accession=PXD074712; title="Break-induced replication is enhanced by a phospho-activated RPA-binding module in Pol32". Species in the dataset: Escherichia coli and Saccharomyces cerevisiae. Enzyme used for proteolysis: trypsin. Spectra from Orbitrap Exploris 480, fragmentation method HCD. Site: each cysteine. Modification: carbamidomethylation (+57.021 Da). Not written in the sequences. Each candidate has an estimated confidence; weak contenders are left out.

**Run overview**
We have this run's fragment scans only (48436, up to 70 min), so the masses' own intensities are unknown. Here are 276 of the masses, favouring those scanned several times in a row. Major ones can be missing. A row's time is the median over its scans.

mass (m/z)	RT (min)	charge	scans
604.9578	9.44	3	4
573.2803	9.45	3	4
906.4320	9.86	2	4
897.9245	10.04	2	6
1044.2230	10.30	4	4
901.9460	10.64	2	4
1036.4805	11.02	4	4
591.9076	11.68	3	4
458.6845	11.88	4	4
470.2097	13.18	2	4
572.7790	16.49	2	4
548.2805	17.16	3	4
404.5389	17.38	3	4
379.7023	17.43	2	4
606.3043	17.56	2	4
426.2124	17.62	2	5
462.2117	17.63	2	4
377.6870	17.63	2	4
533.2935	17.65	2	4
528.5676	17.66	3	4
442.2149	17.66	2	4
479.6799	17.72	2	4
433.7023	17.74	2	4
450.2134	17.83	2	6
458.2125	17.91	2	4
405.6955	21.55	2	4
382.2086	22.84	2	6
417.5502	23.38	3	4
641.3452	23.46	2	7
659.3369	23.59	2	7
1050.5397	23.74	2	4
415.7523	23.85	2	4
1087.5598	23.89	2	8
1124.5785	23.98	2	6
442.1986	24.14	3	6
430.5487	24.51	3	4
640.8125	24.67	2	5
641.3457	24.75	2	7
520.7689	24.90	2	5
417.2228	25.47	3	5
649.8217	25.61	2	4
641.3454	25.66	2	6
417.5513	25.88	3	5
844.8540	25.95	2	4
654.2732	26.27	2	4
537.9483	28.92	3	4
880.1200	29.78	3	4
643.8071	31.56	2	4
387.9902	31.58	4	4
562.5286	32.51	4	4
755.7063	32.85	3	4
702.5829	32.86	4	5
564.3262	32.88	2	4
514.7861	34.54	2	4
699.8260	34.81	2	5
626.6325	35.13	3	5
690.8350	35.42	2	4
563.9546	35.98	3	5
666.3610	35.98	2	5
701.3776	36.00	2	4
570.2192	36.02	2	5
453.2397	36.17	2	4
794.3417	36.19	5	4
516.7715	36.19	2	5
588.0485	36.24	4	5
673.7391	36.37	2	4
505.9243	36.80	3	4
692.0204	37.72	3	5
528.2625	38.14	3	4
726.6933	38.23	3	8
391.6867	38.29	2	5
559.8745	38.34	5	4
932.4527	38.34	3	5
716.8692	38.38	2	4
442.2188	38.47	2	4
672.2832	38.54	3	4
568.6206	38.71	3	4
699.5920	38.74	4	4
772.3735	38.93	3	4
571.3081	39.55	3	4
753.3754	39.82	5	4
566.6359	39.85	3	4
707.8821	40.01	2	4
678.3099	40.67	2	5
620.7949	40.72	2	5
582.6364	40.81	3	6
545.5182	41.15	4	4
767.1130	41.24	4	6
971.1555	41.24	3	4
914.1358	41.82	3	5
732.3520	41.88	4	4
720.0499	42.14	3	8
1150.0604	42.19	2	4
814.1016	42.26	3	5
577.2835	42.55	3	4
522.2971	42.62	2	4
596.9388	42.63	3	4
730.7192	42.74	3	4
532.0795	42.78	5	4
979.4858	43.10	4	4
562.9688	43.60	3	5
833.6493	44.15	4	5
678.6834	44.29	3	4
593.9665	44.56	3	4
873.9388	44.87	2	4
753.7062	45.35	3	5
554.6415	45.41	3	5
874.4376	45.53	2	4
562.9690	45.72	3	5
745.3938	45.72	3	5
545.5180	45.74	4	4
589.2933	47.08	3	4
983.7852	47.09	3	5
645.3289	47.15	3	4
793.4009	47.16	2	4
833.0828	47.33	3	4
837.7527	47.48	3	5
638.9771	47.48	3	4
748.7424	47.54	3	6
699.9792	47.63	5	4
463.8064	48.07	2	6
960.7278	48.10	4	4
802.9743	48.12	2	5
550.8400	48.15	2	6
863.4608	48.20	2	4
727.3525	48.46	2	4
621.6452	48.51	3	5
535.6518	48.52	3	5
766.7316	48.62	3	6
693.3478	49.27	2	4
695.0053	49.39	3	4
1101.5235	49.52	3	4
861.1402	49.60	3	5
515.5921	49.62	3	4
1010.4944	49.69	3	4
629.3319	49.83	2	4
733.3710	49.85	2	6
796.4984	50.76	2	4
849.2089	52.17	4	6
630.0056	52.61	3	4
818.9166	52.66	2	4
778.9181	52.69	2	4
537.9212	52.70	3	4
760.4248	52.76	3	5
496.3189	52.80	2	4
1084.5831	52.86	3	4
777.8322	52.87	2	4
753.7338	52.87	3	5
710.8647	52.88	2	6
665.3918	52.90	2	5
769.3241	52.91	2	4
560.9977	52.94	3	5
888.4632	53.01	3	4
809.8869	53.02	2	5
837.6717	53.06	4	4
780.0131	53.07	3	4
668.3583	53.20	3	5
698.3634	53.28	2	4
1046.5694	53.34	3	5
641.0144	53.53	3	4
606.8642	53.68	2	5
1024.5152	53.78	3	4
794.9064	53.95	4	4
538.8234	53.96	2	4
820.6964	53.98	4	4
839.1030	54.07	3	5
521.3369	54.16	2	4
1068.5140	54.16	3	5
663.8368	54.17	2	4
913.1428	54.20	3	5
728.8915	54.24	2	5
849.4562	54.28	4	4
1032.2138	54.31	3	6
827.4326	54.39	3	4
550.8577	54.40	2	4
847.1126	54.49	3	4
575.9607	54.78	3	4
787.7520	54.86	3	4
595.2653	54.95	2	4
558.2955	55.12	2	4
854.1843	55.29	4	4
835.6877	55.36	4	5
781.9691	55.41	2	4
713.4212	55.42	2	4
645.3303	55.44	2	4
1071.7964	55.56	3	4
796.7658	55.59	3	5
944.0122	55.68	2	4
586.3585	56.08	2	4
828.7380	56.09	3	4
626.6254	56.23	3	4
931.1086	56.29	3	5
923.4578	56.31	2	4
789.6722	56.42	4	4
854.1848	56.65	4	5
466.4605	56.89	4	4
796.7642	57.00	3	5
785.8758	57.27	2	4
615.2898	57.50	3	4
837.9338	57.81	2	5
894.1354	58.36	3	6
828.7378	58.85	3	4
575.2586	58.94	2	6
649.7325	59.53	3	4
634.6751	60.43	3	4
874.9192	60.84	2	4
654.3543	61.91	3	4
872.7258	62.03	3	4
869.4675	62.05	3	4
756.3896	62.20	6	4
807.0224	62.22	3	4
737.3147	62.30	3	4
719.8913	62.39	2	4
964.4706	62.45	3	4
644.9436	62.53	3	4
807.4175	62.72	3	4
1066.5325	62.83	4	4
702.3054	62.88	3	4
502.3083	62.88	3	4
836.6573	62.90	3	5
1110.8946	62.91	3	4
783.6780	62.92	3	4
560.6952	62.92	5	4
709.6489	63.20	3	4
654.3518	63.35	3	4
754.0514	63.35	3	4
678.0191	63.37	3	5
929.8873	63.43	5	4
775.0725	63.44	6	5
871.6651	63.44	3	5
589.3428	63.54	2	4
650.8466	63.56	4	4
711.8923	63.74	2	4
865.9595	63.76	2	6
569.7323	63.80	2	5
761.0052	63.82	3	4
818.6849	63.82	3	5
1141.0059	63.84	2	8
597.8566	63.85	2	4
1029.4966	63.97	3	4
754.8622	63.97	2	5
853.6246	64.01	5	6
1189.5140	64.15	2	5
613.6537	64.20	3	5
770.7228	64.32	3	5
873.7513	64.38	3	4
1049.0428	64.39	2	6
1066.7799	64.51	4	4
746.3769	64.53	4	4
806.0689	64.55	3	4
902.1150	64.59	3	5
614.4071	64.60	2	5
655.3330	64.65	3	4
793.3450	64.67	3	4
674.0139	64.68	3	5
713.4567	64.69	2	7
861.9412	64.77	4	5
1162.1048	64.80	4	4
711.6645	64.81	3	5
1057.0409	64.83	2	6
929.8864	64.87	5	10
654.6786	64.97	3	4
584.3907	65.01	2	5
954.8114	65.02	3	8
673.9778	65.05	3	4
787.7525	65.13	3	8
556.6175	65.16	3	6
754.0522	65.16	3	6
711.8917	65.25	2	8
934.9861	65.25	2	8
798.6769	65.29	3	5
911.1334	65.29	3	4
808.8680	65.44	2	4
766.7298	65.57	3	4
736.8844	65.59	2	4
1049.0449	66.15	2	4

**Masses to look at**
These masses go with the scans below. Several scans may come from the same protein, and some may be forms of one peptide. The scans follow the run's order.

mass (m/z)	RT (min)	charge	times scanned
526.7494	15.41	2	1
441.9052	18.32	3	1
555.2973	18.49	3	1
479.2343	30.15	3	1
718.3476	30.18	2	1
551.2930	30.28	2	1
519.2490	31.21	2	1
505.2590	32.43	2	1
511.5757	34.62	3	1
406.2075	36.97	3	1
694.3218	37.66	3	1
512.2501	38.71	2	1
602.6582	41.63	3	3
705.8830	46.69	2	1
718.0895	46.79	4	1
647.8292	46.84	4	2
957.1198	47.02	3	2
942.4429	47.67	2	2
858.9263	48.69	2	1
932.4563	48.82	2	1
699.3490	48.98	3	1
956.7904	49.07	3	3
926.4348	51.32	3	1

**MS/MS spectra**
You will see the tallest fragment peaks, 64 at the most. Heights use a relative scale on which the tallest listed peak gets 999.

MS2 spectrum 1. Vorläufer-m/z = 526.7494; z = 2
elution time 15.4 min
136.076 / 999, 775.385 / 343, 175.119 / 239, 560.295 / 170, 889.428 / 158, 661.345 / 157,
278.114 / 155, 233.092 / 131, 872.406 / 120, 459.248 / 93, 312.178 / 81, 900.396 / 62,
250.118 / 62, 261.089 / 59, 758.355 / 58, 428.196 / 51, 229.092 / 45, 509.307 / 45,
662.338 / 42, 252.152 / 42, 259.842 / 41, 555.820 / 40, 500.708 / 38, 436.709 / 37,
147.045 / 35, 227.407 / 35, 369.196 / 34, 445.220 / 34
Ion assignments: y(1) +R = 175.119 | y(2) +H = 312.178 | y(3) +F = 459.248 | y(4) +T = 560.295 | y(5) +T = 661.345 | y(6) +N = 775.385 | y(7) +N = 889.428 | y(7) 2+ = 445.220 | b(2) +YN = 278.114 | y(6)-NH3 = 758.355 | y(7)-NH3 = 872.406 | y(7)-NH3 2+ = 436.709 | b(2)-NH3 = 261.089 | a(2) = 250.118 | int. NN = 229.092 | immonium Y = 136.076
Ranking:
- YNNTTFHR, 0.99
From: Peptidyl-prolyl cis-trans isomerase A (ppiA, P0AFL5)

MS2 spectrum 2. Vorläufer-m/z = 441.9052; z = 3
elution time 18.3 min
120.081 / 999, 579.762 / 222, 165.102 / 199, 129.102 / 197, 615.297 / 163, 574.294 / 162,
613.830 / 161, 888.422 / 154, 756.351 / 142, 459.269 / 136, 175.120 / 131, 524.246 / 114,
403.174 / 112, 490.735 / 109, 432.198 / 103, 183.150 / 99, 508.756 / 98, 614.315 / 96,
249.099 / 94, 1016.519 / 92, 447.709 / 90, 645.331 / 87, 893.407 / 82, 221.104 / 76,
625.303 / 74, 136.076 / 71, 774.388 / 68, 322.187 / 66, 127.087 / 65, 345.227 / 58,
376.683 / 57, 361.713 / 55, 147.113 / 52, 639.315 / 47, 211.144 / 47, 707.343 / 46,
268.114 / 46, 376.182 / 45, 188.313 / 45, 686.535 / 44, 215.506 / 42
Ion assignments: y(1) +R = 175.120 | y(3) +GL = 345.227 | y(4) +N = 459.269 | y(5) +D = 574.294 | y(6) +A = 645.331 | y(8) +NE = 888.422 | y(9) +K = 1016.519 | y(9) 2+ = 508.756 | y(11) 2+ +PI = 613.830
Ranking:
- PPIKNEADNGLR, 0.99
From: Peptidyl-prolyl cis-trans isomerase A (ppiA, P0AFL5)

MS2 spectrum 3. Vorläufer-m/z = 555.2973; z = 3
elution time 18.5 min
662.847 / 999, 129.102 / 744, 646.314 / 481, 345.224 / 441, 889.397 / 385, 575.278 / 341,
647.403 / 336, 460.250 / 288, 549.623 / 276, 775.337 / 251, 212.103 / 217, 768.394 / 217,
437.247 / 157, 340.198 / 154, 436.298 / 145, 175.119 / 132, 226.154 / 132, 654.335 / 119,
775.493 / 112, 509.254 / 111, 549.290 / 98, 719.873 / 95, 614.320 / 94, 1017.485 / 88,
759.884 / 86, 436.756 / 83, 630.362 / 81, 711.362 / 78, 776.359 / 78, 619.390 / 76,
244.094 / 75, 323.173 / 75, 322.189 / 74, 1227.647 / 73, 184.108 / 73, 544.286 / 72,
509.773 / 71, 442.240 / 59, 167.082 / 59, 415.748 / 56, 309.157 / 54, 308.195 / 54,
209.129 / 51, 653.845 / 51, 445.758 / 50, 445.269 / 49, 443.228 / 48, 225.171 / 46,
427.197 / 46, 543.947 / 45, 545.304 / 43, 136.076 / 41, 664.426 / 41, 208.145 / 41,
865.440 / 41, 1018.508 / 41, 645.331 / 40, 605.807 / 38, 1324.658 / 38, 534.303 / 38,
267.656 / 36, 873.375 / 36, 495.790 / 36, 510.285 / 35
Ion assignments: y(1) +R = 175.119 | y(3) +GL = 345.224 | y(4) +N(deam) = 460.250 | y(5) +D = 575.278 | y(6) +A = 646.314 | y(8) +NE = 889.397 | y(9) +K = 1017.485 | y(9) 2+ = 509.254 | y(11) +PI = 1227.647 | y(11) 2+ = 614.320 | y(12) 2+ +P = 662.847 | y(13) 2+ +N = 719.873 | y(14) 2+ +P = 768.394 | b(2) +KP = 226.154 | b(3) +N = 340.198 | b(4) +P = 437.247 | b(5) +P = 534.303 | b(5) 2+ = 267.656 | b(7) +IK = 775.493 | b(8) 2+ +N = 445.269 | b(10) 2+ +EA = 545.304 | y(4)-H2O = 442.240 | y(4)-NH3 = 443.228 | y(11)-NH3 2+ = 605.807 | y(12)-H2O 2+ = 653.845 | y(12)-NH3 2+ = 654.335 | y(13)-NH3 2+ = 711.362 | y(14)-NH3 2+ = 759.884 | b(2)-H2O = 208.145 | b(2)-NH3 = 209.129 | b(3)-H2O = 322.189 | b(3)-NH3 = 323.173 | b(6)-NH3 = 630.362 | b(8)-NH3 2+ = 436.756 | precursor-H2O 3+ = 549.290 | precursor-NH3 3+ = 549.623 | int. PN-CO = 184.108 | int. PN = 212.103 | int. NE = 244.094 | int. PPI = 308.195 | int. PNP = 309.157
Ranking:
- KPNPPIKNEADN(deam)GLR, 0.99
From: Peptidyl-prolyl cis-trans isomerase A (ppiA, P0AFL5)

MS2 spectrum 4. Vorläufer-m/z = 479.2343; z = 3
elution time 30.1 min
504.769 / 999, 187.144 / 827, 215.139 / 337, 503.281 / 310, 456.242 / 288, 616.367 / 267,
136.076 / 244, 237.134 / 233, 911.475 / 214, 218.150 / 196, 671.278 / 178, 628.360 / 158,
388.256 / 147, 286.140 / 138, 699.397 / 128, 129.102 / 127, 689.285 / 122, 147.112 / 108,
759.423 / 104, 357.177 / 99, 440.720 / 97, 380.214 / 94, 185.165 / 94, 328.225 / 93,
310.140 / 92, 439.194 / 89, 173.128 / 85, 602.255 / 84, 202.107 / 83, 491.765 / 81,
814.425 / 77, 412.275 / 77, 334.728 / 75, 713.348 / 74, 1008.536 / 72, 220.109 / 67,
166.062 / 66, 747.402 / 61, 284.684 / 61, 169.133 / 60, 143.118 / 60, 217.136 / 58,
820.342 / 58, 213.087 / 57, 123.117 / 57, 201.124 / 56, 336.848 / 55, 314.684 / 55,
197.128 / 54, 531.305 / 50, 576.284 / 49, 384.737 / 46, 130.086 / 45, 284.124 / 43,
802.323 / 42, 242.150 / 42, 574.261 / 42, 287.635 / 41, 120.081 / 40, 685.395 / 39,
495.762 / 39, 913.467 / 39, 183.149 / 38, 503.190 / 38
Ion assignments: y(1) +K = 147.112 | y(2) +A = 218.150 | y(4) +GL = 388.256 | y(5) +D = 503.281 | y(6) +I = 616.367 | y(7) +M = 747.402 | b(2) +VH = 237.134 | b(4) +SD = 439.194 | b(5) +Y = 602.255 | b(6) +S = 689.285 | y(1)-H2O = 129.102 | y(1)-NH3 = 130.086 | y(2)-NH3 = 201.124 | b(6)-H2O = 671.278 | b(7)-H2O = 802.323 | a(5) = 574.261 | int. GLA = 242.150 | int. IDG = 286.140 | int. DGLA = 357.177 | int. HSDY = 503.190 | immonium Y = 136.076
Ranking:
- VHSDYSMIDGLAK, 0.99
From: DNA polymerase III subunit alpha (dnaE, P10443)

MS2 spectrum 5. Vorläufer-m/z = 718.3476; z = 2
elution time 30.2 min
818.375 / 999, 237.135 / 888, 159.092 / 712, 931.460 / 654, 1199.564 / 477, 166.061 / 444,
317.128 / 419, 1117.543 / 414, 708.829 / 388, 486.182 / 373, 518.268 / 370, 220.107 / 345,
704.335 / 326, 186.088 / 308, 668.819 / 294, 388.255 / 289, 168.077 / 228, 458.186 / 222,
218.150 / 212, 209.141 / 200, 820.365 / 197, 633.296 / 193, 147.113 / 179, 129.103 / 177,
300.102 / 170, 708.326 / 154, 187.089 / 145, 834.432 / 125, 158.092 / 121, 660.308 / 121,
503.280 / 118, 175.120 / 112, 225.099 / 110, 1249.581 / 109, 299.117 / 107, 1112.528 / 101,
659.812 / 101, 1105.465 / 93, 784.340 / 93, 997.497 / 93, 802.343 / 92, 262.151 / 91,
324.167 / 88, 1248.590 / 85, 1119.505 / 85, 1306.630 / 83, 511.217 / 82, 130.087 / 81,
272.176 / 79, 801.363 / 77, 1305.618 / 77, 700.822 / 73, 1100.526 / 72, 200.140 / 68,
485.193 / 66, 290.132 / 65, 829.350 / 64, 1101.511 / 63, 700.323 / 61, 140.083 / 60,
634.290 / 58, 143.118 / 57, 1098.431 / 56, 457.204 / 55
Same neutral mass as scan 4, at another charge and at about the same time. The peaks in common include that scan's b(2), y(1), y(2), y(4) and y(5).
Ion assignments: y(1) +K = 147.113 | y(2) +A = 218.150 | y(4) +GL = 388.255 | y(5) +D = 503.280 | y(8) +SMI = 834.432 | y(9) +Y = 997.497 | y(10) +D = 1112.528 | y(11) +S = 1199.564 | y(12) 2+ +H = 668.819 | b(2) +VH = 237.135 | b(3) +S = 324.167 | b(10) = 1105.465 | y(1)-H2O = 129.103 | y(1)-NH3 = 130.087 | y(2)-H2O = 200.140 | y(12)-H2O 2+ = 659.812 | y(12)-NH3 2+ = 660.308 | a(2) = 209.141
Ranking:
- VHSDYSMIDGLAK, 0.99
From: DNA polymerase III subunit alpha (dnaE, P10443)

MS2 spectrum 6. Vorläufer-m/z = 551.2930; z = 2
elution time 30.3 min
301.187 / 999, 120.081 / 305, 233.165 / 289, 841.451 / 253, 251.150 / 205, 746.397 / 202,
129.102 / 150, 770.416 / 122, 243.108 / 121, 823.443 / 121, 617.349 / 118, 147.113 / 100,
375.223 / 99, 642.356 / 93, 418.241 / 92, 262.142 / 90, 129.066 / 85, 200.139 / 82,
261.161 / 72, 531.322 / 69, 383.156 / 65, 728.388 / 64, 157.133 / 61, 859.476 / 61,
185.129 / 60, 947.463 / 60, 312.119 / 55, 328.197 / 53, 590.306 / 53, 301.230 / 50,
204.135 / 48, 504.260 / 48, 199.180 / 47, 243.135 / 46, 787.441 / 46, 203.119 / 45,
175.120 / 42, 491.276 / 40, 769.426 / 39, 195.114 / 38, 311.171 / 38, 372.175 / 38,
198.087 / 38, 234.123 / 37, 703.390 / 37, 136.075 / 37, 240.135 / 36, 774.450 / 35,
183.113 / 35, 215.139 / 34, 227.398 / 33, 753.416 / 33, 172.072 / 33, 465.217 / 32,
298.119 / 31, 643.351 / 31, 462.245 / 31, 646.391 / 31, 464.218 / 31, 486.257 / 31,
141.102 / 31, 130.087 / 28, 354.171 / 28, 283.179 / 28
Ion assignments: y(1) +K = 147.113 | y(2) +D = 262.142 | y(3) +L = 375.223 | y(4) +E = 504.260 | y(5) +L = 617.349 | y(6) +E = 746.397 | y(7) +I = 859.476 | b(2) +AG = 129.066 | b(3) +N = 243.108 | y(1)-H2O = 129.102 | y(1)-NH3 = 130.087 | y(4)-H2O = 486.257 | y(6)-H2O = 728.388 | y(7)-H2O = 841.451 | int. ELE = 372.175
Ranking:
- AGNIELELDK, 0.99
From: Peptidyl-prolyl cis-trans isomerase A (ppiA, P0AFL5)

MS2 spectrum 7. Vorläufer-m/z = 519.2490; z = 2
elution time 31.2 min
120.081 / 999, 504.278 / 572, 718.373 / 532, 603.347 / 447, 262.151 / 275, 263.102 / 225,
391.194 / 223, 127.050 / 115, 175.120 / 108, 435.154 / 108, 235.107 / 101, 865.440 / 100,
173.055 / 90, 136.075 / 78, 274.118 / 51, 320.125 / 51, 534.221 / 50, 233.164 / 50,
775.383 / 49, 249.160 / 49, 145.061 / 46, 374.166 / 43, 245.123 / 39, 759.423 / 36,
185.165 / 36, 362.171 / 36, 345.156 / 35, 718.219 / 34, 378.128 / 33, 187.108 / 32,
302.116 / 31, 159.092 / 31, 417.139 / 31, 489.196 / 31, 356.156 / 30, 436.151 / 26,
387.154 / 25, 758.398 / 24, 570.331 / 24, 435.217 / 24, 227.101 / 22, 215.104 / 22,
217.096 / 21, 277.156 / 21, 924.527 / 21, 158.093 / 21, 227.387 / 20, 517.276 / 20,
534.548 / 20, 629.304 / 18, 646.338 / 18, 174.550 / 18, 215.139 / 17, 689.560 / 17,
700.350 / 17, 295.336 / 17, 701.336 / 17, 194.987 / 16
Ion assignments: y(1) +R = 175.120 | y(2) +S = 262.151 | y(3) +E = 391.194 | y(4) +I = 504.278 | y(5) +V = 603.347 | y(6) +D = 718.373 | y(7) +F = 865.440 | b(2) +GD = 173.055 | b(3) +F = 320.125 | b(4) +D = 435.154 | b(5) +V = 534.221 | y(1)-NH3 = 158.093 | y(2)-NH3 = 245.123 | y(3)-NH3 = 374.166 | b(3)-H2O = 302.116 | b(4)-H2O = 417.139 | a(2) = 145.061 | int. DV-CO = 187.108 | int. DV = 215.104 | int. DF-CO = 235.107 | int. DF = 263.102 | int. FDV = 362.171 | int. DFD = 378.128 | immonium F = 120.081
Ranking:
- GDFDVIESR, 0.99
From: Thermoresistant gluconokinase (gntK, P46859)

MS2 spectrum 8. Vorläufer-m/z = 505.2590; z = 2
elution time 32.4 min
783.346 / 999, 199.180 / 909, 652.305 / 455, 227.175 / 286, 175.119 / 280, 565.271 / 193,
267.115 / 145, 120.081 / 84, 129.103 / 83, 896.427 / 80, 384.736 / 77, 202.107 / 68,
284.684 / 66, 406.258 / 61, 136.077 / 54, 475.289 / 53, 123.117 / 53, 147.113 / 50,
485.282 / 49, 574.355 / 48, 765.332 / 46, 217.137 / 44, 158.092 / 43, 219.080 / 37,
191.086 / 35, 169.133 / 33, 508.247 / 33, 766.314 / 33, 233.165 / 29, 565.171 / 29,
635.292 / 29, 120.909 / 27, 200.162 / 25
Ion assignments: y(1) +R = 175.119 | y(4) +AFD = 508.247 | y(5) +G = 565.271 | y(6) +S = 652.305 | y(7) +M = 783.346 | y(8) +I = 896.427 | b(2) +LI = 227.175 | y(1)-NH3 = 158.092 | y(7)-H2O = 765.332 | y(7)-NH3 = 766.314 | a(2) = 199.180 | int. MS-CO = 191.086 | int. MS = 219.080 | immonium F = 120.081
Ranking:
- LIMSGAFDR, 0.99
From: DNA polymerase III subunit alpha (dnaE, P10443)

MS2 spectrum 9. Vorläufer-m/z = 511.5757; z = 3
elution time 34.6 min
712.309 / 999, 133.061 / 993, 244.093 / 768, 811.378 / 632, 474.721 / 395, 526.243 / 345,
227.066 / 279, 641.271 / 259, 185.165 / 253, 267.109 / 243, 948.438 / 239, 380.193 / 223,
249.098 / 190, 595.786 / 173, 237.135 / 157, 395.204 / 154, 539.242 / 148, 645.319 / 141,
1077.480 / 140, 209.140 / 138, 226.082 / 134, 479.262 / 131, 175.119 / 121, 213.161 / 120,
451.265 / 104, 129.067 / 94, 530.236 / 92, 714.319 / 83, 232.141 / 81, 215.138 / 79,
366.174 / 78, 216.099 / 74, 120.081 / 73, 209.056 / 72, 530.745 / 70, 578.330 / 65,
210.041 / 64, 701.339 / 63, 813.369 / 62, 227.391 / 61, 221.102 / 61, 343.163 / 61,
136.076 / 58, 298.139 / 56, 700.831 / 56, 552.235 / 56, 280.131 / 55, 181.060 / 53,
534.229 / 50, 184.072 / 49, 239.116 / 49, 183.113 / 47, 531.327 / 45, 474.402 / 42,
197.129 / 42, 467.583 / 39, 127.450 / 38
Ion assignments: y(1) +R = 175.119 | y(2) +G = 232.141 | y(3) +Y = 395.204 | y(4) +M = 526.243 | y(5) +D = 641.271 | y(6) +A = 712.309 | y(7) +V = 811.378 | y(8) +H = 948.438 | y(8) 2+ = 474.721 | y(9) +E = 1077.480 | y(9) 2+ = 539.242 | y(10) 2+ +I = 595.786 | y(11) 2+ +V = 645.319 | b(2) +DQ = 244.093 | b(3) +V = 343.163 | y(9)-H2O 2+ = 530.236 | y(12)-NH3 2+ = 700.831 | b(2)-H2O = 226.082 | b(2)-NH3 = 227.066 | a(2) = 216.099 | int. VI-CO = 185.165 | int. HV-CO = 209.140 | int. VI = 213.161 | int. HV = 237.135 | int. EH-CO = 239.116 | int. EH-H2O = 249.098 | int. EH = 267.109 | int. EHV = 366.174 | int. IEH = 380.193 | int. VIEH = 479.262 | immonium Y = 136.076 | y(12)-NH3 2+ 13C = 701.339
Ranking:
- DQVIEHVADMYGR, 0.99
From: DNA polymerase III subunit alpha (dnaE, P10443)

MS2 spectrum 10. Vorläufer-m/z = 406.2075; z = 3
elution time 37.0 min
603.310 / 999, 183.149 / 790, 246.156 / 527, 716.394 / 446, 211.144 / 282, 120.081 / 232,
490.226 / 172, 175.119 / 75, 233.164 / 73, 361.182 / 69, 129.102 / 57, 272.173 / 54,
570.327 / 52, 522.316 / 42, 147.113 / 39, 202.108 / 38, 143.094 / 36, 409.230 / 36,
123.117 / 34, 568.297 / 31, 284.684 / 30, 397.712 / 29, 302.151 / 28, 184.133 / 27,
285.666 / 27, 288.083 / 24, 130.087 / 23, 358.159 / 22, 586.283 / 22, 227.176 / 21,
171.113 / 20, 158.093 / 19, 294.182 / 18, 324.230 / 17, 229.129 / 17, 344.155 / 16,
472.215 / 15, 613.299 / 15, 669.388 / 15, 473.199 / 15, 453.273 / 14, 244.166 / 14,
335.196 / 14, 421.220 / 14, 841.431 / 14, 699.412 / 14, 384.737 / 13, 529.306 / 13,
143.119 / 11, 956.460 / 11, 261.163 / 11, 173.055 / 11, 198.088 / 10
Ion assignments: y(1) +R = 175.119 | y(2) +P = 272.173 | y(3) +H = 409.230 | y(4) +L = 522.316 | y(5) +F = 669.388 | y(5) 2+ = 335.196 | y(7) +GD = 841.431 | y(7) 2+ = 421.220 | y(8) +D = 956.460 | b(2) +FL = 261.163 | y(1)-NH3 = 158.093 | a(2) = 233.164 | immonium F = 120.081
Ranking:
- FLDGDFLHPR, 0.90
From: Thermoresistant gluconokinase (gntK, P46859)

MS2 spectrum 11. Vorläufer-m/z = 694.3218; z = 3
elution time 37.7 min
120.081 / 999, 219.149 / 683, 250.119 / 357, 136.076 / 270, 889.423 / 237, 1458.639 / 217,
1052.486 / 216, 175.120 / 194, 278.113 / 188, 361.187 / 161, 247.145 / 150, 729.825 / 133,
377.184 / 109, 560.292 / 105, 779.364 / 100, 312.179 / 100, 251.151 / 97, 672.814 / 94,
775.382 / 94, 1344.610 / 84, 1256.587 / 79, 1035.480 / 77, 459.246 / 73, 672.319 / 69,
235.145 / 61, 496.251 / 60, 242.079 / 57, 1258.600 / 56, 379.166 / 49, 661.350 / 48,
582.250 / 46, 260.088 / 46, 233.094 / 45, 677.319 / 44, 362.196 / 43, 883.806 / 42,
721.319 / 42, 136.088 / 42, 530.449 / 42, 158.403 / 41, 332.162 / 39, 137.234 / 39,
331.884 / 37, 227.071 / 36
Against scan 1, this peptide measures about 1028.46 Da heavier. Recurring here: that scan's y(1), y(2), y(3), y(4), y(5), y(6) and y(7).
Ion assignments: y(1) +R = 175.120 | y(2) +H = 312.179 | y(3) +F = 459.246 | y(4) +T = 560.292 | y(5) +T = 661.350 | y(6) +N = 775.382 | y(7) +N = 889.423 | y(8) +Y = 1052.486 | y(10) +GF = 1256.587 | y(11) 2+ +S = 672.319 | b(2) +FV = 247.145 | y(8)-NH3 = 1035.480 | b(6)-NH3 = 721.319 | a(2) = 219.149 | int. YN-CO = 250.119 | int. YN = 278.113 | int. YVN = 377.184 | immonium F = 120.081 | immonium Y = 136.076
Ranking:
- FVDYVNSGFYNNTTFHR, 0.99
From: Peptidyl-prolyl cis-trans isomerase A (ppiA, P0AFL5)

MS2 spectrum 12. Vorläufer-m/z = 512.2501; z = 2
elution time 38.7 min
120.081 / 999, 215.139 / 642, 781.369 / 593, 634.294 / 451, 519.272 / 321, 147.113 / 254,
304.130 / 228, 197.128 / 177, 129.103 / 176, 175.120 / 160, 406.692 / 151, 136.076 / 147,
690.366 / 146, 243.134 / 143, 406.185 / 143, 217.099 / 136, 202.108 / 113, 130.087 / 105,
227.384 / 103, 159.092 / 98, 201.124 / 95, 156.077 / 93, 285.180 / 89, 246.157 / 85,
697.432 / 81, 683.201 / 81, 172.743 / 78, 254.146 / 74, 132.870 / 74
Ion assignments: y(1) +R = 175.120 | y(2) +A = 246.157 | y(3) +C = 406.185 | y(4) +L = 519.272 | y(5) +D = 634.294 | y(6) +F = 781.369 | b(2) +EL = 243.134 | a(2) = 215.139 | immonium F = 120.081
Ranking:
- ELFDLCAR, 0.99
From: DNA polymerase III subunit alpha (dnaE, P10443)

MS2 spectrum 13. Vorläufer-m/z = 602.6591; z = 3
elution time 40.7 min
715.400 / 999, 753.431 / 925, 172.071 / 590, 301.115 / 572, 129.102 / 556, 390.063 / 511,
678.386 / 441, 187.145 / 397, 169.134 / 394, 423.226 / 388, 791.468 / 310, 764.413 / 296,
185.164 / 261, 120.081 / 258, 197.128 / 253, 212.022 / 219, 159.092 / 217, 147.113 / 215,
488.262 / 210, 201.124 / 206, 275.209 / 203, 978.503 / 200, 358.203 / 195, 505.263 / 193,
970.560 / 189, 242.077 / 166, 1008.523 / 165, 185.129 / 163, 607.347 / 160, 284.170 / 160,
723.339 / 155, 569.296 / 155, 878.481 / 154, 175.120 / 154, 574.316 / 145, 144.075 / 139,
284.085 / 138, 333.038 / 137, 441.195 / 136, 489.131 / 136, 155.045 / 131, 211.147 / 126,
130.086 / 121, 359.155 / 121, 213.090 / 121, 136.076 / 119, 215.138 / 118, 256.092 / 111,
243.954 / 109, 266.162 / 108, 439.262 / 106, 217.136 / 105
Ion assignments: y(1) +K = 147.113 | y(2) +K = 275.209 | y(4) +DD = 505.263 | y(6) +PL = 715.400 | y(6) 2+ = 358.203 | y(9) +AAI = 970.560 | y(14) 2+ = 753.431 | b(2) +NG = 172.071 | b(3) +E = 301.115 | b(7) = 723.339 | y(1)-H2O = 129.102 | y(1)-NH3 = 130.086 | b(2)-NH3 = 155.045 | b(3)-NH3 = 284.085 | a(2) = 144.075 | int. DDK = 359.155 | int. PPLD = 423.226 | int. PLDDK = 569.296 | int. PPLDIA = 607.347
Ranking:
- NGEPPLDIAAIPLDDKK, 0.99
From: DNA polymerase III subunit alpha (dnaE, P10443)

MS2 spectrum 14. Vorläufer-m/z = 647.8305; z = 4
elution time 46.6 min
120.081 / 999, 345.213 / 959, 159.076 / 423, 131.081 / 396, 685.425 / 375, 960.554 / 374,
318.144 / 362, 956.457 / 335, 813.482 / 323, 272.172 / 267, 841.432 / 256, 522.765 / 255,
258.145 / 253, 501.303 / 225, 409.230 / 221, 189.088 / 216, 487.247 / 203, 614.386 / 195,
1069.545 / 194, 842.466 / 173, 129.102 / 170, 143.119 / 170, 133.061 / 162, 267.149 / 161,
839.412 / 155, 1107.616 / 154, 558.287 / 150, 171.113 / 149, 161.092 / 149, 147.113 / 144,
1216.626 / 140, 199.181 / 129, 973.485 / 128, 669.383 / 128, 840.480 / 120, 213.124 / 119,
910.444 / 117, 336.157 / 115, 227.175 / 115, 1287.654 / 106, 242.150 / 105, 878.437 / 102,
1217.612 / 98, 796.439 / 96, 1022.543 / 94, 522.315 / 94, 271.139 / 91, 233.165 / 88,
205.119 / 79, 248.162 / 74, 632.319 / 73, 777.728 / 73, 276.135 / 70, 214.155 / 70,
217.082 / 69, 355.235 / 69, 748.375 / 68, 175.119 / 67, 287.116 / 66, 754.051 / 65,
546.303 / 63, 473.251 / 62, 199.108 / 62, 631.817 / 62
Against scan 10, this peptide measures about 1371.69 Da heavier. Shared peaks include scan 10's y(1), y(2), y(3), y(4), y(5), y(7) and y(8).
Ion assignments: y(1) +R = 175.119 | y(2) +P = 272.172 | y(3) +H = 409.230 | y(3) 2+ = 205.119 | y(4) +L = 522.315 | y(5) +F = 669.383 | y(7) +GD = 841.432 | y(8) +D = 956.457 | y(9) +L = 1069.545 | y(10) +F = 1216.626 | y(11) +A = 1287.654 | y(13) 2+ +HA = 748.375 | y(18) 2+ = 1022.543 | y(20) 3+ +SE = 754.051 | y(21) 3+ +A = 777.728 | b(2) +SA = 159.076 | b(3) +V = 258.145 | a(2) = 131.081 | int. AVA = 242.150 | immonium F = 120.081
Ranking:
- SAVASEVAHQLHAAFLDGDFLHPR, 0.99
From: Thermoresistant gluconokinase (gntK, P46859)

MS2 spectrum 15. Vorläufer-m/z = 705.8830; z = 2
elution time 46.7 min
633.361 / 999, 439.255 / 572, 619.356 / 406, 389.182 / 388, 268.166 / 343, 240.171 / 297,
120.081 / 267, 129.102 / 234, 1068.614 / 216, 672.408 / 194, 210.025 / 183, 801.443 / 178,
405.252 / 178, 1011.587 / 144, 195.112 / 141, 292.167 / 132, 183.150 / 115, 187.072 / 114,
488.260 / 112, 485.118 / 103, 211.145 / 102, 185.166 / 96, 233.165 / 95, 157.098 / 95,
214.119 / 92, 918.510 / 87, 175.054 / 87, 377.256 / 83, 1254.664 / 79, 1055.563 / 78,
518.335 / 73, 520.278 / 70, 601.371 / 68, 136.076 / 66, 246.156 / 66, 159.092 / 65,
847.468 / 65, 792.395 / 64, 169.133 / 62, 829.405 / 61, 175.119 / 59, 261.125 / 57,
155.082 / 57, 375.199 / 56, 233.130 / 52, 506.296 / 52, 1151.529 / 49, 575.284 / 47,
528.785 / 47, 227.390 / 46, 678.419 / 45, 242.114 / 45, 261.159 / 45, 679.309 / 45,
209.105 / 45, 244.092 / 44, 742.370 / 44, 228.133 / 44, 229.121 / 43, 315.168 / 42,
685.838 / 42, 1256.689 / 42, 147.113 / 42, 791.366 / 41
Ion assignments: y(1) +R = 175.119 | y(2) +A = 246.156 | y(3) +E = 375.199 | y(5) +II = 601.371 | y(6) +A = 672.408 | y(7) +E = 801.443 | y(9) +PI = 1011.587 | y(9) 2+ = 506.296 | y(10) +G = 1068.614 | y(12) +GE = 1254.664 | b(2) +GV = 157.098 | b(3) +G = 214.119 | b(9)-H2O = 792.395 | a(2) = 129.102
Ranking:
- GVGEGPIEAIIEAR, 0.99
From: DNA polymerase III subunit alpha (dnaE, P10443)

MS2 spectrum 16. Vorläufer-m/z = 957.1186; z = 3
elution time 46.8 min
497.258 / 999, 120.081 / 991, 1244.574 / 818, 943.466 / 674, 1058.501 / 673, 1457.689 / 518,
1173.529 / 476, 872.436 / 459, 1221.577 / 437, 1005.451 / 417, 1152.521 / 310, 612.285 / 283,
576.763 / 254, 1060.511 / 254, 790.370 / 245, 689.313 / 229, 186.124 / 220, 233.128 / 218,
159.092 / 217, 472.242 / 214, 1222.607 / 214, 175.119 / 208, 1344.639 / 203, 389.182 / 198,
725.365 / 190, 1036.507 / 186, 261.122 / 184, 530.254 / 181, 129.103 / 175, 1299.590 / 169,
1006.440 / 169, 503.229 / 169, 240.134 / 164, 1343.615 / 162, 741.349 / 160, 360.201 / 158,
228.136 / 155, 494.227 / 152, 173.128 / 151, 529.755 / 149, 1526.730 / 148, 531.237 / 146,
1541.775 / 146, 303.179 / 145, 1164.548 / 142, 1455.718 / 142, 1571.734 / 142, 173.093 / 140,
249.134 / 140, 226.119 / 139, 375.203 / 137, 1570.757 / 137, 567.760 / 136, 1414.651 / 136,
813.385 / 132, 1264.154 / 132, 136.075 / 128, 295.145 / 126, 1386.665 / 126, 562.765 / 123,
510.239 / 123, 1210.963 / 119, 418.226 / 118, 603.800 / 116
Ion assignments: y(1) +R = 175.119 | y(2) +Q = 303.179 | y(3) +G = 360.201 | y(4) +H = 497.258 | y(4) 2+ = 249.134 | y(5) +D = 612.285 | y(6) +L = 725.365 | y(7) +F = 872.436 | y(8) +A = 943.466 | y(8) 2+ = 472.242 | y(9) +N(deam) = 1058.501 | y(9) 2+ = 529.755 | y(10) +D = 1173.529 | y(11) +A = 1244.574 | y(12) +V = 1343.615 | y(13) +N = 1457.689 | y(14) +I = 1570.757 | b(2) +TA = 173.093 | b(5) +DKD = 531.237 | b(7) +SA = 689.313 | b(8) +T = 790.370 | b(10) +SQ = 1005.451 | b(10) 2+ = 503.229 | b(11) +F = 1152.521 | b(11) 2+ = 576.763 | b(12) +F = 1299.590 | b(14) +IN = 1526.730 | b(15) 2+ +V = 813.385 | b(10)-H2O 2+ = 494.227 | b(11)-H2O 2+ = 567.760 | int. IN = 228.136 | int. FF = 295.145 | int. FIN = 375.203 | int. SQFF = 510.239 | immonium F = 120.081 | y(9) 2+ 13C = 530.254
Ranking:
- TADKDSATSQFFINVADN(deam)AFLDHGQR, 0.99
From: Peptidyl-prolyl cis-trans isomerase A (ppiA, P0AFL5)

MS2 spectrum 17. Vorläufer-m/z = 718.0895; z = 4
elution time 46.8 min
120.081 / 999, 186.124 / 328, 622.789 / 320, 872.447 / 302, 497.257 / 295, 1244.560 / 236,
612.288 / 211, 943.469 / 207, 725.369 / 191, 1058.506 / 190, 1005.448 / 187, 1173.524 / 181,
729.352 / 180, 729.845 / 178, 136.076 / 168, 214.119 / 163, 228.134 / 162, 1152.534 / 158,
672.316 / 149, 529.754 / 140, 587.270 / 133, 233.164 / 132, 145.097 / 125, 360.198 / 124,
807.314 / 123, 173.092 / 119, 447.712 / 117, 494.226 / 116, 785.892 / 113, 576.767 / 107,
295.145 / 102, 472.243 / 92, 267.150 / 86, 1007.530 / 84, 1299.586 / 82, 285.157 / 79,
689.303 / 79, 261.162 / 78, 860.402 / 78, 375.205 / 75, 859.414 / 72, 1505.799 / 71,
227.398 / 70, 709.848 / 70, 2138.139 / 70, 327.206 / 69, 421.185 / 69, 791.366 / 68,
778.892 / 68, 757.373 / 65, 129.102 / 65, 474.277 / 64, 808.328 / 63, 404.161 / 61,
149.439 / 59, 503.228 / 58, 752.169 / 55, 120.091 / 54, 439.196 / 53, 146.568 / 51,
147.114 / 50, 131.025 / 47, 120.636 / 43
Same neutral mass as scan 16, in a different charge state and at about the same time. Shared peaks include that scan's y(6), y(7), y(8), y(8) 2+, y(9), y(9) 2+, y(10) and y(11).
Ion assignments: y(3) +GQR = 360.198 | y(4) +H = 497.257 | y(5) +D = 612.288 | y(6) +L = 725.369 | y(7) +F = 872.447 | y(8) +A = 943.469 | y(8) 2+ = 472.243 | y(9) +N(deam) = 1058.506 | y(9) 2+ = 529.754 | y(10) +D = 1173.524 | y(10) 2+ = 587.270 | y(11) +A = 1244.560 | y(11) 2+ = 622.789 | y(12) 2+ +V = 672.316 | y(13) 2+ +N = 729.352 | y(14) 2+ +I = 785.892 | y(15) 2+ +F = 859.414 | b(2) +TA = 173.092 | b(7) = 689.303 | b(9) 2+ +TS = 439.196 | b(10) +Q = 1005.448 | b(10) 2+ = 503.228 | b(11) +F = 1152.534 | b(11) 2+ = 576.767 | b(12) +F = 1299.586 | b(10)-H2O 2+ = 494.226 | a(2) = 145.097 | int. NV-CO = 186.124 | int. NV = 214.119 | int. IN = 228.134 | int. FI-CO = 233.164 | int. FI = 261.162 | int. FF-CO = 267.150 | int. NVA = 285.157 | int. FF = 295.145 | int. FIN = 375.205 | immonium F = 120.081
Ranking:
- TADKDSATSQFFINVADN(deam)AFLDHGQR, 0.99
From: Peptidyl-prolyl cis-trans isomerase A (ppiA, P0AFL5)

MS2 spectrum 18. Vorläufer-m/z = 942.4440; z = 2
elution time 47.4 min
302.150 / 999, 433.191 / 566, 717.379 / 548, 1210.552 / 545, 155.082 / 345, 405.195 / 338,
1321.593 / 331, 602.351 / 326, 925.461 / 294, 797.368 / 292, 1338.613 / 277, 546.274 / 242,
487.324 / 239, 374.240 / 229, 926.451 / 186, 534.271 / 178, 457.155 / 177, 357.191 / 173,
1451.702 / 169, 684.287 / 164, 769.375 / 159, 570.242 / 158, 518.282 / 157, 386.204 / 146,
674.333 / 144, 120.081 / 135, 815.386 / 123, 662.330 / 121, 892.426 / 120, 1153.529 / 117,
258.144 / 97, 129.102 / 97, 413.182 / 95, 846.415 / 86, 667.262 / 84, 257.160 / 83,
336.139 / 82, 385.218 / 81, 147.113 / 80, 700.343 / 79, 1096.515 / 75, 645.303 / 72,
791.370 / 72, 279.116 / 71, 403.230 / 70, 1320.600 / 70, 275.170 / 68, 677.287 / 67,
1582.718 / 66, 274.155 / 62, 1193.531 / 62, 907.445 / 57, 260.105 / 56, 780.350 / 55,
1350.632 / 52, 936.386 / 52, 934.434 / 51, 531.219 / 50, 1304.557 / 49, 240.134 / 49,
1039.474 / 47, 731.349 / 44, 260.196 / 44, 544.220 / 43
Ion assignments: y(1) +K = 147.113 | y(2) +Q = 275.170 | y(3) +Q = 403.230 | y(4) +M = 534.271 | y(5) +Q = 662.330 | y(6) +E = 791.370 | y(7) +T = 892.426 | y(9) +GF = 1096.515 | y(10) +G = 1153.529 | y(11) +G = 1210.552 | y(12) +Q = 1338.613 | y(13) +I = 1451.702 | y(14) +M = 1582.718 | b(2) +PG = 155.082 | b(3) +F = 302.150 | b(4) +M = 433.191 | b(5) +I = 546.274 | b(6) +Q = 674.333 | b(7) +G = 731.349 | y(1)-H2O = 129.102 | y(2)-H2O = 257.160 | y(2)-NH3 = 258.144 | y(3)-H2O = 385.218 | y(3)-NH3 = 386.204 | y(5)-NH3 = 645.303 | y(11)-NH3 = 1193.531 | y(12)-H2O = 1320.600 | y(12)-NH3 = 1321.593 | a(3) = 274.155 | a(4) = 405.195 | a(5) = 518.282 | int. QM = 260.105 | int. FM = 279.116 | int. GFM = 336.139 | immonium F = 120.081
Ranking:
- PGFMIQGGGFTEQMQQK, 0.99
From: Peptidyl-prolyl cis-trans isomerase A (ppiA, P0AFL5)

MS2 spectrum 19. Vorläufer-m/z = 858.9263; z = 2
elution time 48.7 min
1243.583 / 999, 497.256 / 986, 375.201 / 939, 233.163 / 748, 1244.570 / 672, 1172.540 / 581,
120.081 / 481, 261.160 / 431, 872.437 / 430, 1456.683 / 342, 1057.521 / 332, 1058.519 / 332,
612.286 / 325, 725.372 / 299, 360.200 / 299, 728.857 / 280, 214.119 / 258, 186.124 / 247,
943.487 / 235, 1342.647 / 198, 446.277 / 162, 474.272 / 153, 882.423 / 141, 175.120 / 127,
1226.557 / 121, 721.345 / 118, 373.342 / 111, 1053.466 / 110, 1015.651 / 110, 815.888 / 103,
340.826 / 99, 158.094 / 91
Compared with scan 17, the neutral mass is about 1152.49 Da lighter. Shared peaks include that scan's y(3), y(4), y(5), y(6), y(7) and y(8).
Ion assignments: y(1) +R = 175.120 | y(3) +GQ = 360.200 | y(4) +H = 497.256 | y(5) +D = 612.286 | y(6) +L = 725.372 | y(7) +F = 872.437 | y(8) +A = 943.487 | y(9) +N = 1057.521 | y(10) +D = 1172.540 | y(11) +A = 1243.583 | y(12) +V = 1342.647 | y(13) +N = 1456.683 | y(13) 2+ = 728.857 | b(2) +FI = 261.160 | b(3) +N = 375.201 | b(4) +V = 474.272 | y(1)-NH3 = 158.094 | y(11)-NH3 = 1226.557 | a(2) = 233.163 | a(4) = 446.277 | int. NV-CO = 186.124 | int. NV = 214.119 | immonium F = 120.081 | y(9) 13C = 1058.519
Ranking:
- FINVADNAFLDHGQR, 0.99
From: Peptidyl-prolyl cis-trans isomerase A (ppiA, P0AFL5)

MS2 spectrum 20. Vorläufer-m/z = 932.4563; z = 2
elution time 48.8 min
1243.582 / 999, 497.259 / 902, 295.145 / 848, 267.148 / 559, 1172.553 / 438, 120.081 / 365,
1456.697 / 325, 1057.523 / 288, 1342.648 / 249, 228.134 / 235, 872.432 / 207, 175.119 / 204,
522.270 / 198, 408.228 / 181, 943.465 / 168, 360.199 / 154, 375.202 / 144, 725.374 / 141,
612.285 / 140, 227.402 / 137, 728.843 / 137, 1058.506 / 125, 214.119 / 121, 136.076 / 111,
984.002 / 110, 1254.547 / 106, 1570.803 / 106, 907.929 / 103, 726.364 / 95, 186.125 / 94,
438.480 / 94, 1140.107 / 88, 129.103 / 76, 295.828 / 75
Compared with scan 19, this peptide measures about 147.06 Da heavier. Shared peaks include scan 19's y(7), y(8), y(9), y(10), y(11), y(12), y(13) and y(13) 2+. Shifted by that mass: scan 19's b(2) to 408.228 (b(3) here), b(3) to 522.270 (b(4) here).
Ion assignments: y(1) +R = 175.119 | y(3) +GQ = 360.199 | y(4) +H = 497.259 | y(5) +D = 612.285 | y(6) +L = 725.374 | y(7) +F = 872.432 | y(8) +A = 943.465 | y(9) +N = 1057.523 | y(10) +D = 1172.553 | y(11) +A = 1243.582 | y(12) +V = 1342.648 | y(13) +N = 1456.697 | y(13) 2+ = 728.843 | b(2) +FF = 295.145 | b(3) +I = 408.228 | b(4) +N = 522.270 | a(2) = 267.148 | int. NV-CO = 186.125 | int. NV = 214.119 | int. IN = 228.134 | int. FIN = 375.202 | immonium F = 120.081
Ranking:
- FFINVADNAFLDHGQR, 0.99
From: Peptidyl-prolyl cis-trans isomerase A (ppiA, P0AFL5)

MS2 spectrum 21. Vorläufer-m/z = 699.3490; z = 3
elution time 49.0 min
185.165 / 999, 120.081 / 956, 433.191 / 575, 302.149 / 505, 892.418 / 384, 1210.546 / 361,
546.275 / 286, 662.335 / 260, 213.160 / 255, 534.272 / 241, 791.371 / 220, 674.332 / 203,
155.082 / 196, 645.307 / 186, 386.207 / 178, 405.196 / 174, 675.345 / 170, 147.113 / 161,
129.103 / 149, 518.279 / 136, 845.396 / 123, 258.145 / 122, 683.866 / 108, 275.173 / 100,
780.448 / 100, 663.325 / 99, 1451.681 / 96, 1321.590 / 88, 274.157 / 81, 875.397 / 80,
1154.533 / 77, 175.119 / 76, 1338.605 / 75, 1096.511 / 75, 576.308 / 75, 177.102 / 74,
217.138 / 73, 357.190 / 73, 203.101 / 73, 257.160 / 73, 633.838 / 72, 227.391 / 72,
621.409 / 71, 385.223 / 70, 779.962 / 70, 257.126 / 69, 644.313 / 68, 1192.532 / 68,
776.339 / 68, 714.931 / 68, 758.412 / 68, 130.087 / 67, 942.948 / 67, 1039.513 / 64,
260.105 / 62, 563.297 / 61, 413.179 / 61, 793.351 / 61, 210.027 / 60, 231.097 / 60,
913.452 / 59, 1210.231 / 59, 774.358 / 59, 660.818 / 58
Against scan 18, the neutral mass is about 212.15 Da heavier. The peaks in common include scan 18's y(4), y(5), y(6), y(7), y(9), y(11), y(12) and y(13). Moved by the same mass: scan 18's b(5) to 758.412 (b(7) here).
Ion assignments: y(1) +K = 147.113 | y(2) +Q = 275.173 | y(4) +MQ = 534.272 | y(5) +Q = 662.335 | y(6) +E = 791.371 | y(7) +T = 892.418 | y(9) +GF = 1096.511 | y(11) +GG = 1210.546 | y(12) +Q = 1338.605 | y(13) +I = 1451.681 | b(2) +VI = 213.160 | b(7) = 758.412 | y(1)-H2O = 129.103 | y(1)-NH3 = 130.087 | y(2)-H2O = 257.160 | y(2)-NH3 = 258.145 | y(3)-NH3 = 386.207 | y(5)-NH3 = 645.307 | y(6)-NH3 = 774.358 | y(7)-NH3 = 875.397 | y(11)-H2O = 1192.532 | y(12)-NH3 = 1321.590 | a(2) = 185.165 | int. PG = 155.082 | int. TE-CO = 203.101 | int. TE = 231.097 | int. QQ = 257.126 | int. QM = 260.105 | int. PGF = 302.149 | int. PGFM = 433.191 | int. PGFMI = 546.275 | int. PGFMIQ = 674.332 | immonium F = 120.081
Ranking:
- VIPGFMIQGGGFTEQMQQK, 0.99
From: Peptidyl-prolyl cis-trans isomerase A (ppiA, P0AFL5)

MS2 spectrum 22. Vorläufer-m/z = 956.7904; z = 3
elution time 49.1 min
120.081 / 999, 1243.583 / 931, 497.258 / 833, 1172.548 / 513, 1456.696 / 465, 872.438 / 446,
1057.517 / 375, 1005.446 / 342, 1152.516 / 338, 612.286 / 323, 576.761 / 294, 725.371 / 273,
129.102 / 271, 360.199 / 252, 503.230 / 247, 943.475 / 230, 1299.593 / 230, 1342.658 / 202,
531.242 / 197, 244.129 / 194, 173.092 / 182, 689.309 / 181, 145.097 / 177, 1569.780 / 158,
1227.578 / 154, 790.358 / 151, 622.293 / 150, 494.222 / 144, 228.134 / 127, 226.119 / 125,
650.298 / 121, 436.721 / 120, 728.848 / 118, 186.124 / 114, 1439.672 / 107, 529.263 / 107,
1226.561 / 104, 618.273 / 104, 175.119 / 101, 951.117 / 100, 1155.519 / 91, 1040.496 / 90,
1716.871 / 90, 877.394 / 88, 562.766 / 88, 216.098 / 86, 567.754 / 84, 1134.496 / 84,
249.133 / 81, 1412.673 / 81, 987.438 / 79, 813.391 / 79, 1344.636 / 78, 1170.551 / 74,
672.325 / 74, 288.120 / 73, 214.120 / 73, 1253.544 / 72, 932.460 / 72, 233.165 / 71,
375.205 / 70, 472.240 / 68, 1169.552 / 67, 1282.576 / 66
Relative to scan 17, the neutral mass is about 0.98 Da lighter. Shared peaks include that scan's b(12), y(3), y(4), y(5), y(6), y(7), y(8) and y(8) 2+. Shifted by that mass, divided by the ion's charge: that scan's y(9) to 1057.517, y(9) 2+ to 529.263, y(10) to 1172.548, y(11) to 1243.583, y(11) 2+ to 622.293.
Ion assignments: y(1) +R = 175.119 | y(3) +GQ = 360.199 | y(4) +H = 497.258 | y(4) 2+ = 249.133 | y(5) +D = 612.286 | y(6) +L = 725.371 | y(7) +F = 872.438 | y(7) 2+ = 436.721 | y(8) +A = 943.475 | y(8) 2+ = 472.240 | y(9) +N = 1057.517 | y(9) 2+ = 529.263 | y(10) +D = 1172.548 | y(11) +A = 1243.583 | y(11) 2+ = 622.293 | y(12) +V = 1342.658 | y(13) +N = 1456.696 | y(13) 2+ = 728.848 | y(14) +I = 1569.780 | y(16) 2+ +FF = 932.460 | y(21) 2+ = 1169.552 | b(2) +TA = 173.092 | b(3) +D = 288.120 | b(5) +KD = 531.242 | b(6) +S = 618.273 | b(7) +A = 689.309 | b(8) +T = 790.358 | b(9) +S = 877.394 | b(10) +Q = 1005.446 | b(10) 2+ = 503.230 | b(11) +F = 1152.516 | b(11) 2+ = 576.761 | b(12) +F = 1299.593 | b(12) 2+ = 650.298 | b(13) +I = 1412.673 | b(15) 2+ +NV = 813.391 | y(9)-NH3 = 1040.496 | y(10)-NH3 = 1155.519 | y(11)-NH3 = 1226.561 | y(13)-NH3 = 1439.672 | b(10)-H2O = 987.438 | b(10)-H2O 2+ = 494.222 | b(11)-H2O = 1134.496 | b(11)-H2O 2+ = 567.754 | a(2) = 145.097 | precursor-NH3 3+ = 951.117 | int. NV-CO = 186.124 | int. NV = 214.120 | int. SQ = 216.098 | int. IN = 228.134 | int. DK = 244.129 | int. FIN = 375.205 | immonium F = 120.081
Ranking:
- TADKDSATSQFFINVADNAFLDHGQR, 0.99
From: Peptidyl-prolyl cis-trans isomerase A (ppiA, P0AFL5)

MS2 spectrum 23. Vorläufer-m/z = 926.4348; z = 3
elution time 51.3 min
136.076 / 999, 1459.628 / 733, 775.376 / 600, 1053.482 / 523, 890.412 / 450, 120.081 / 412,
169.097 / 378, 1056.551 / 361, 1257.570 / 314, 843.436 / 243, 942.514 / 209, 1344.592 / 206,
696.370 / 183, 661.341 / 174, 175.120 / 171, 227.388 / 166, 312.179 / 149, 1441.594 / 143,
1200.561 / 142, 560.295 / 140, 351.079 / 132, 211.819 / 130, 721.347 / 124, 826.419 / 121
Relative to scan 11, the neutral mass is about 696.34 Da heavier. Recurring here: scan 11's y(1), y(2), y(4), y(5) and y(6).
Ion assignments: y(1) +R = 175.120 | y(2) +H = 312.179 | y(4) +TF = 560.295 | y(5) +T = 661.341 | y(6) +N = 775.376 | y(7) +N(deam) = 890.412 | y(8) +Y = 1053.482 | y(9) +F = 1200.561 | y(10) +G = 1257.570 | y(11) +S = 1344.592 | b(2) +AP = 169.097 | b(7) = 696.370 | b(8) +F = 843.436 | b(9) +V = 942.514 | b(8)-NH3 = 826.419 | immonium F = 120.081 | immonium Y = 136.076
Ranking:
- APVSVQNFVDYVNSGFYN(deam)NTTFHR, 0.75
- APVSVQNFVDYVNSGFYNN(deam)TTFHR, 0.25
From: Peptidyl-prolyl cis-trans isomerase A (ppiA, P0AFL5)

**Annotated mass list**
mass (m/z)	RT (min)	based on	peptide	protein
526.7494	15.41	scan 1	YNNTTFHR	ppiA
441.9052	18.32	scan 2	PPIKNEADNGLR	ppiA
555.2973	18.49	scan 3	KPNPPIKNEADN(deam)GLR	ppiA
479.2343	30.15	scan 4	VHSDYSMIDGLAK	dnaE
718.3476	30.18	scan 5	VHSDYSMIDGLAK	dnaE
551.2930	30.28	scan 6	AGNIELELDK	ppiA
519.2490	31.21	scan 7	GDFDVIESR	gntK
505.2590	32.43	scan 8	LIMSGAFDR	dnaE
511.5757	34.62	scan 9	DQVIEHVADMYGR	dnaE
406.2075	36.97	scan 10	FLDGDFLHPR	gntK
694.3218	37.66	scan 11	FVDYVNSGFYNNTTFHR	ppiA
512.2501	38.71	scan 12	ELFDLCAR	dnaE
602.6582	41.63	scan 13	NGEPPLDIAAIPLDDKK	dnaE
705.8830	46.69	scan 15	GVGEGPIEAIIEAR	dnaE
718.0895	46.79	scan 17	TADKDSATSQFFINVADN(deam)AFLDHGQR	ppiA
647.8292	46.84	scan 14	SAVASEVAHQLHAAFLDGDFLHPR	gntK
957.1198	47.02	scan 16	TADKDSATSQFFINVADN(deam)AFLDHGQR	ppiA
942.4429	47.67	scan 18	PGFMIQGGGFTEQMQQK	ppiA
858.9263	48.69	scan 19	FINVADNAFLDHGQR	ppiA
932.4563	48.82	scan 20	FFINVADNAFLDHGQR	ppiA
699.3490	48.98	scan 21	VIPGFMIQGGGFTEQMQQK	ppiA
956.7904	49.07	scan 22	TADKDSATSQFFINVADNAFLDHGQR	ppiA
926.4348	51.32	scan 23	APVSVQNFVDYVNSGFYN(deam)NTTFHR (site uncertain)	ppiA

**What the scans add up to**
- Scans 1, 2, 3, 6, 11, 16, 17, 18, 19, 20, 21, 22 and 23: 11 peptides of Peptidyl-prolyl cis-trans isomerase A (ppiA, P0AFL5). These scans cover residues 37-46, 49-106 and 117-142 of its 190 residues.
- Scans 4, 5, 8, 9, 12, 13 and 15: 6 peptides of DNA polymerase III subunit alpha (dnaE, P10443). These scans cover residues 11-23, 412-424, 579-595, 840-853, 861-868 and 882-890 of its 1160 residues.
- Scans 7, 10 and 14: 3 peptides of Thermoresistant gluconokinase (gntK, P46859). These scans cover residues 22-45 and 112-120 of its 175 residues.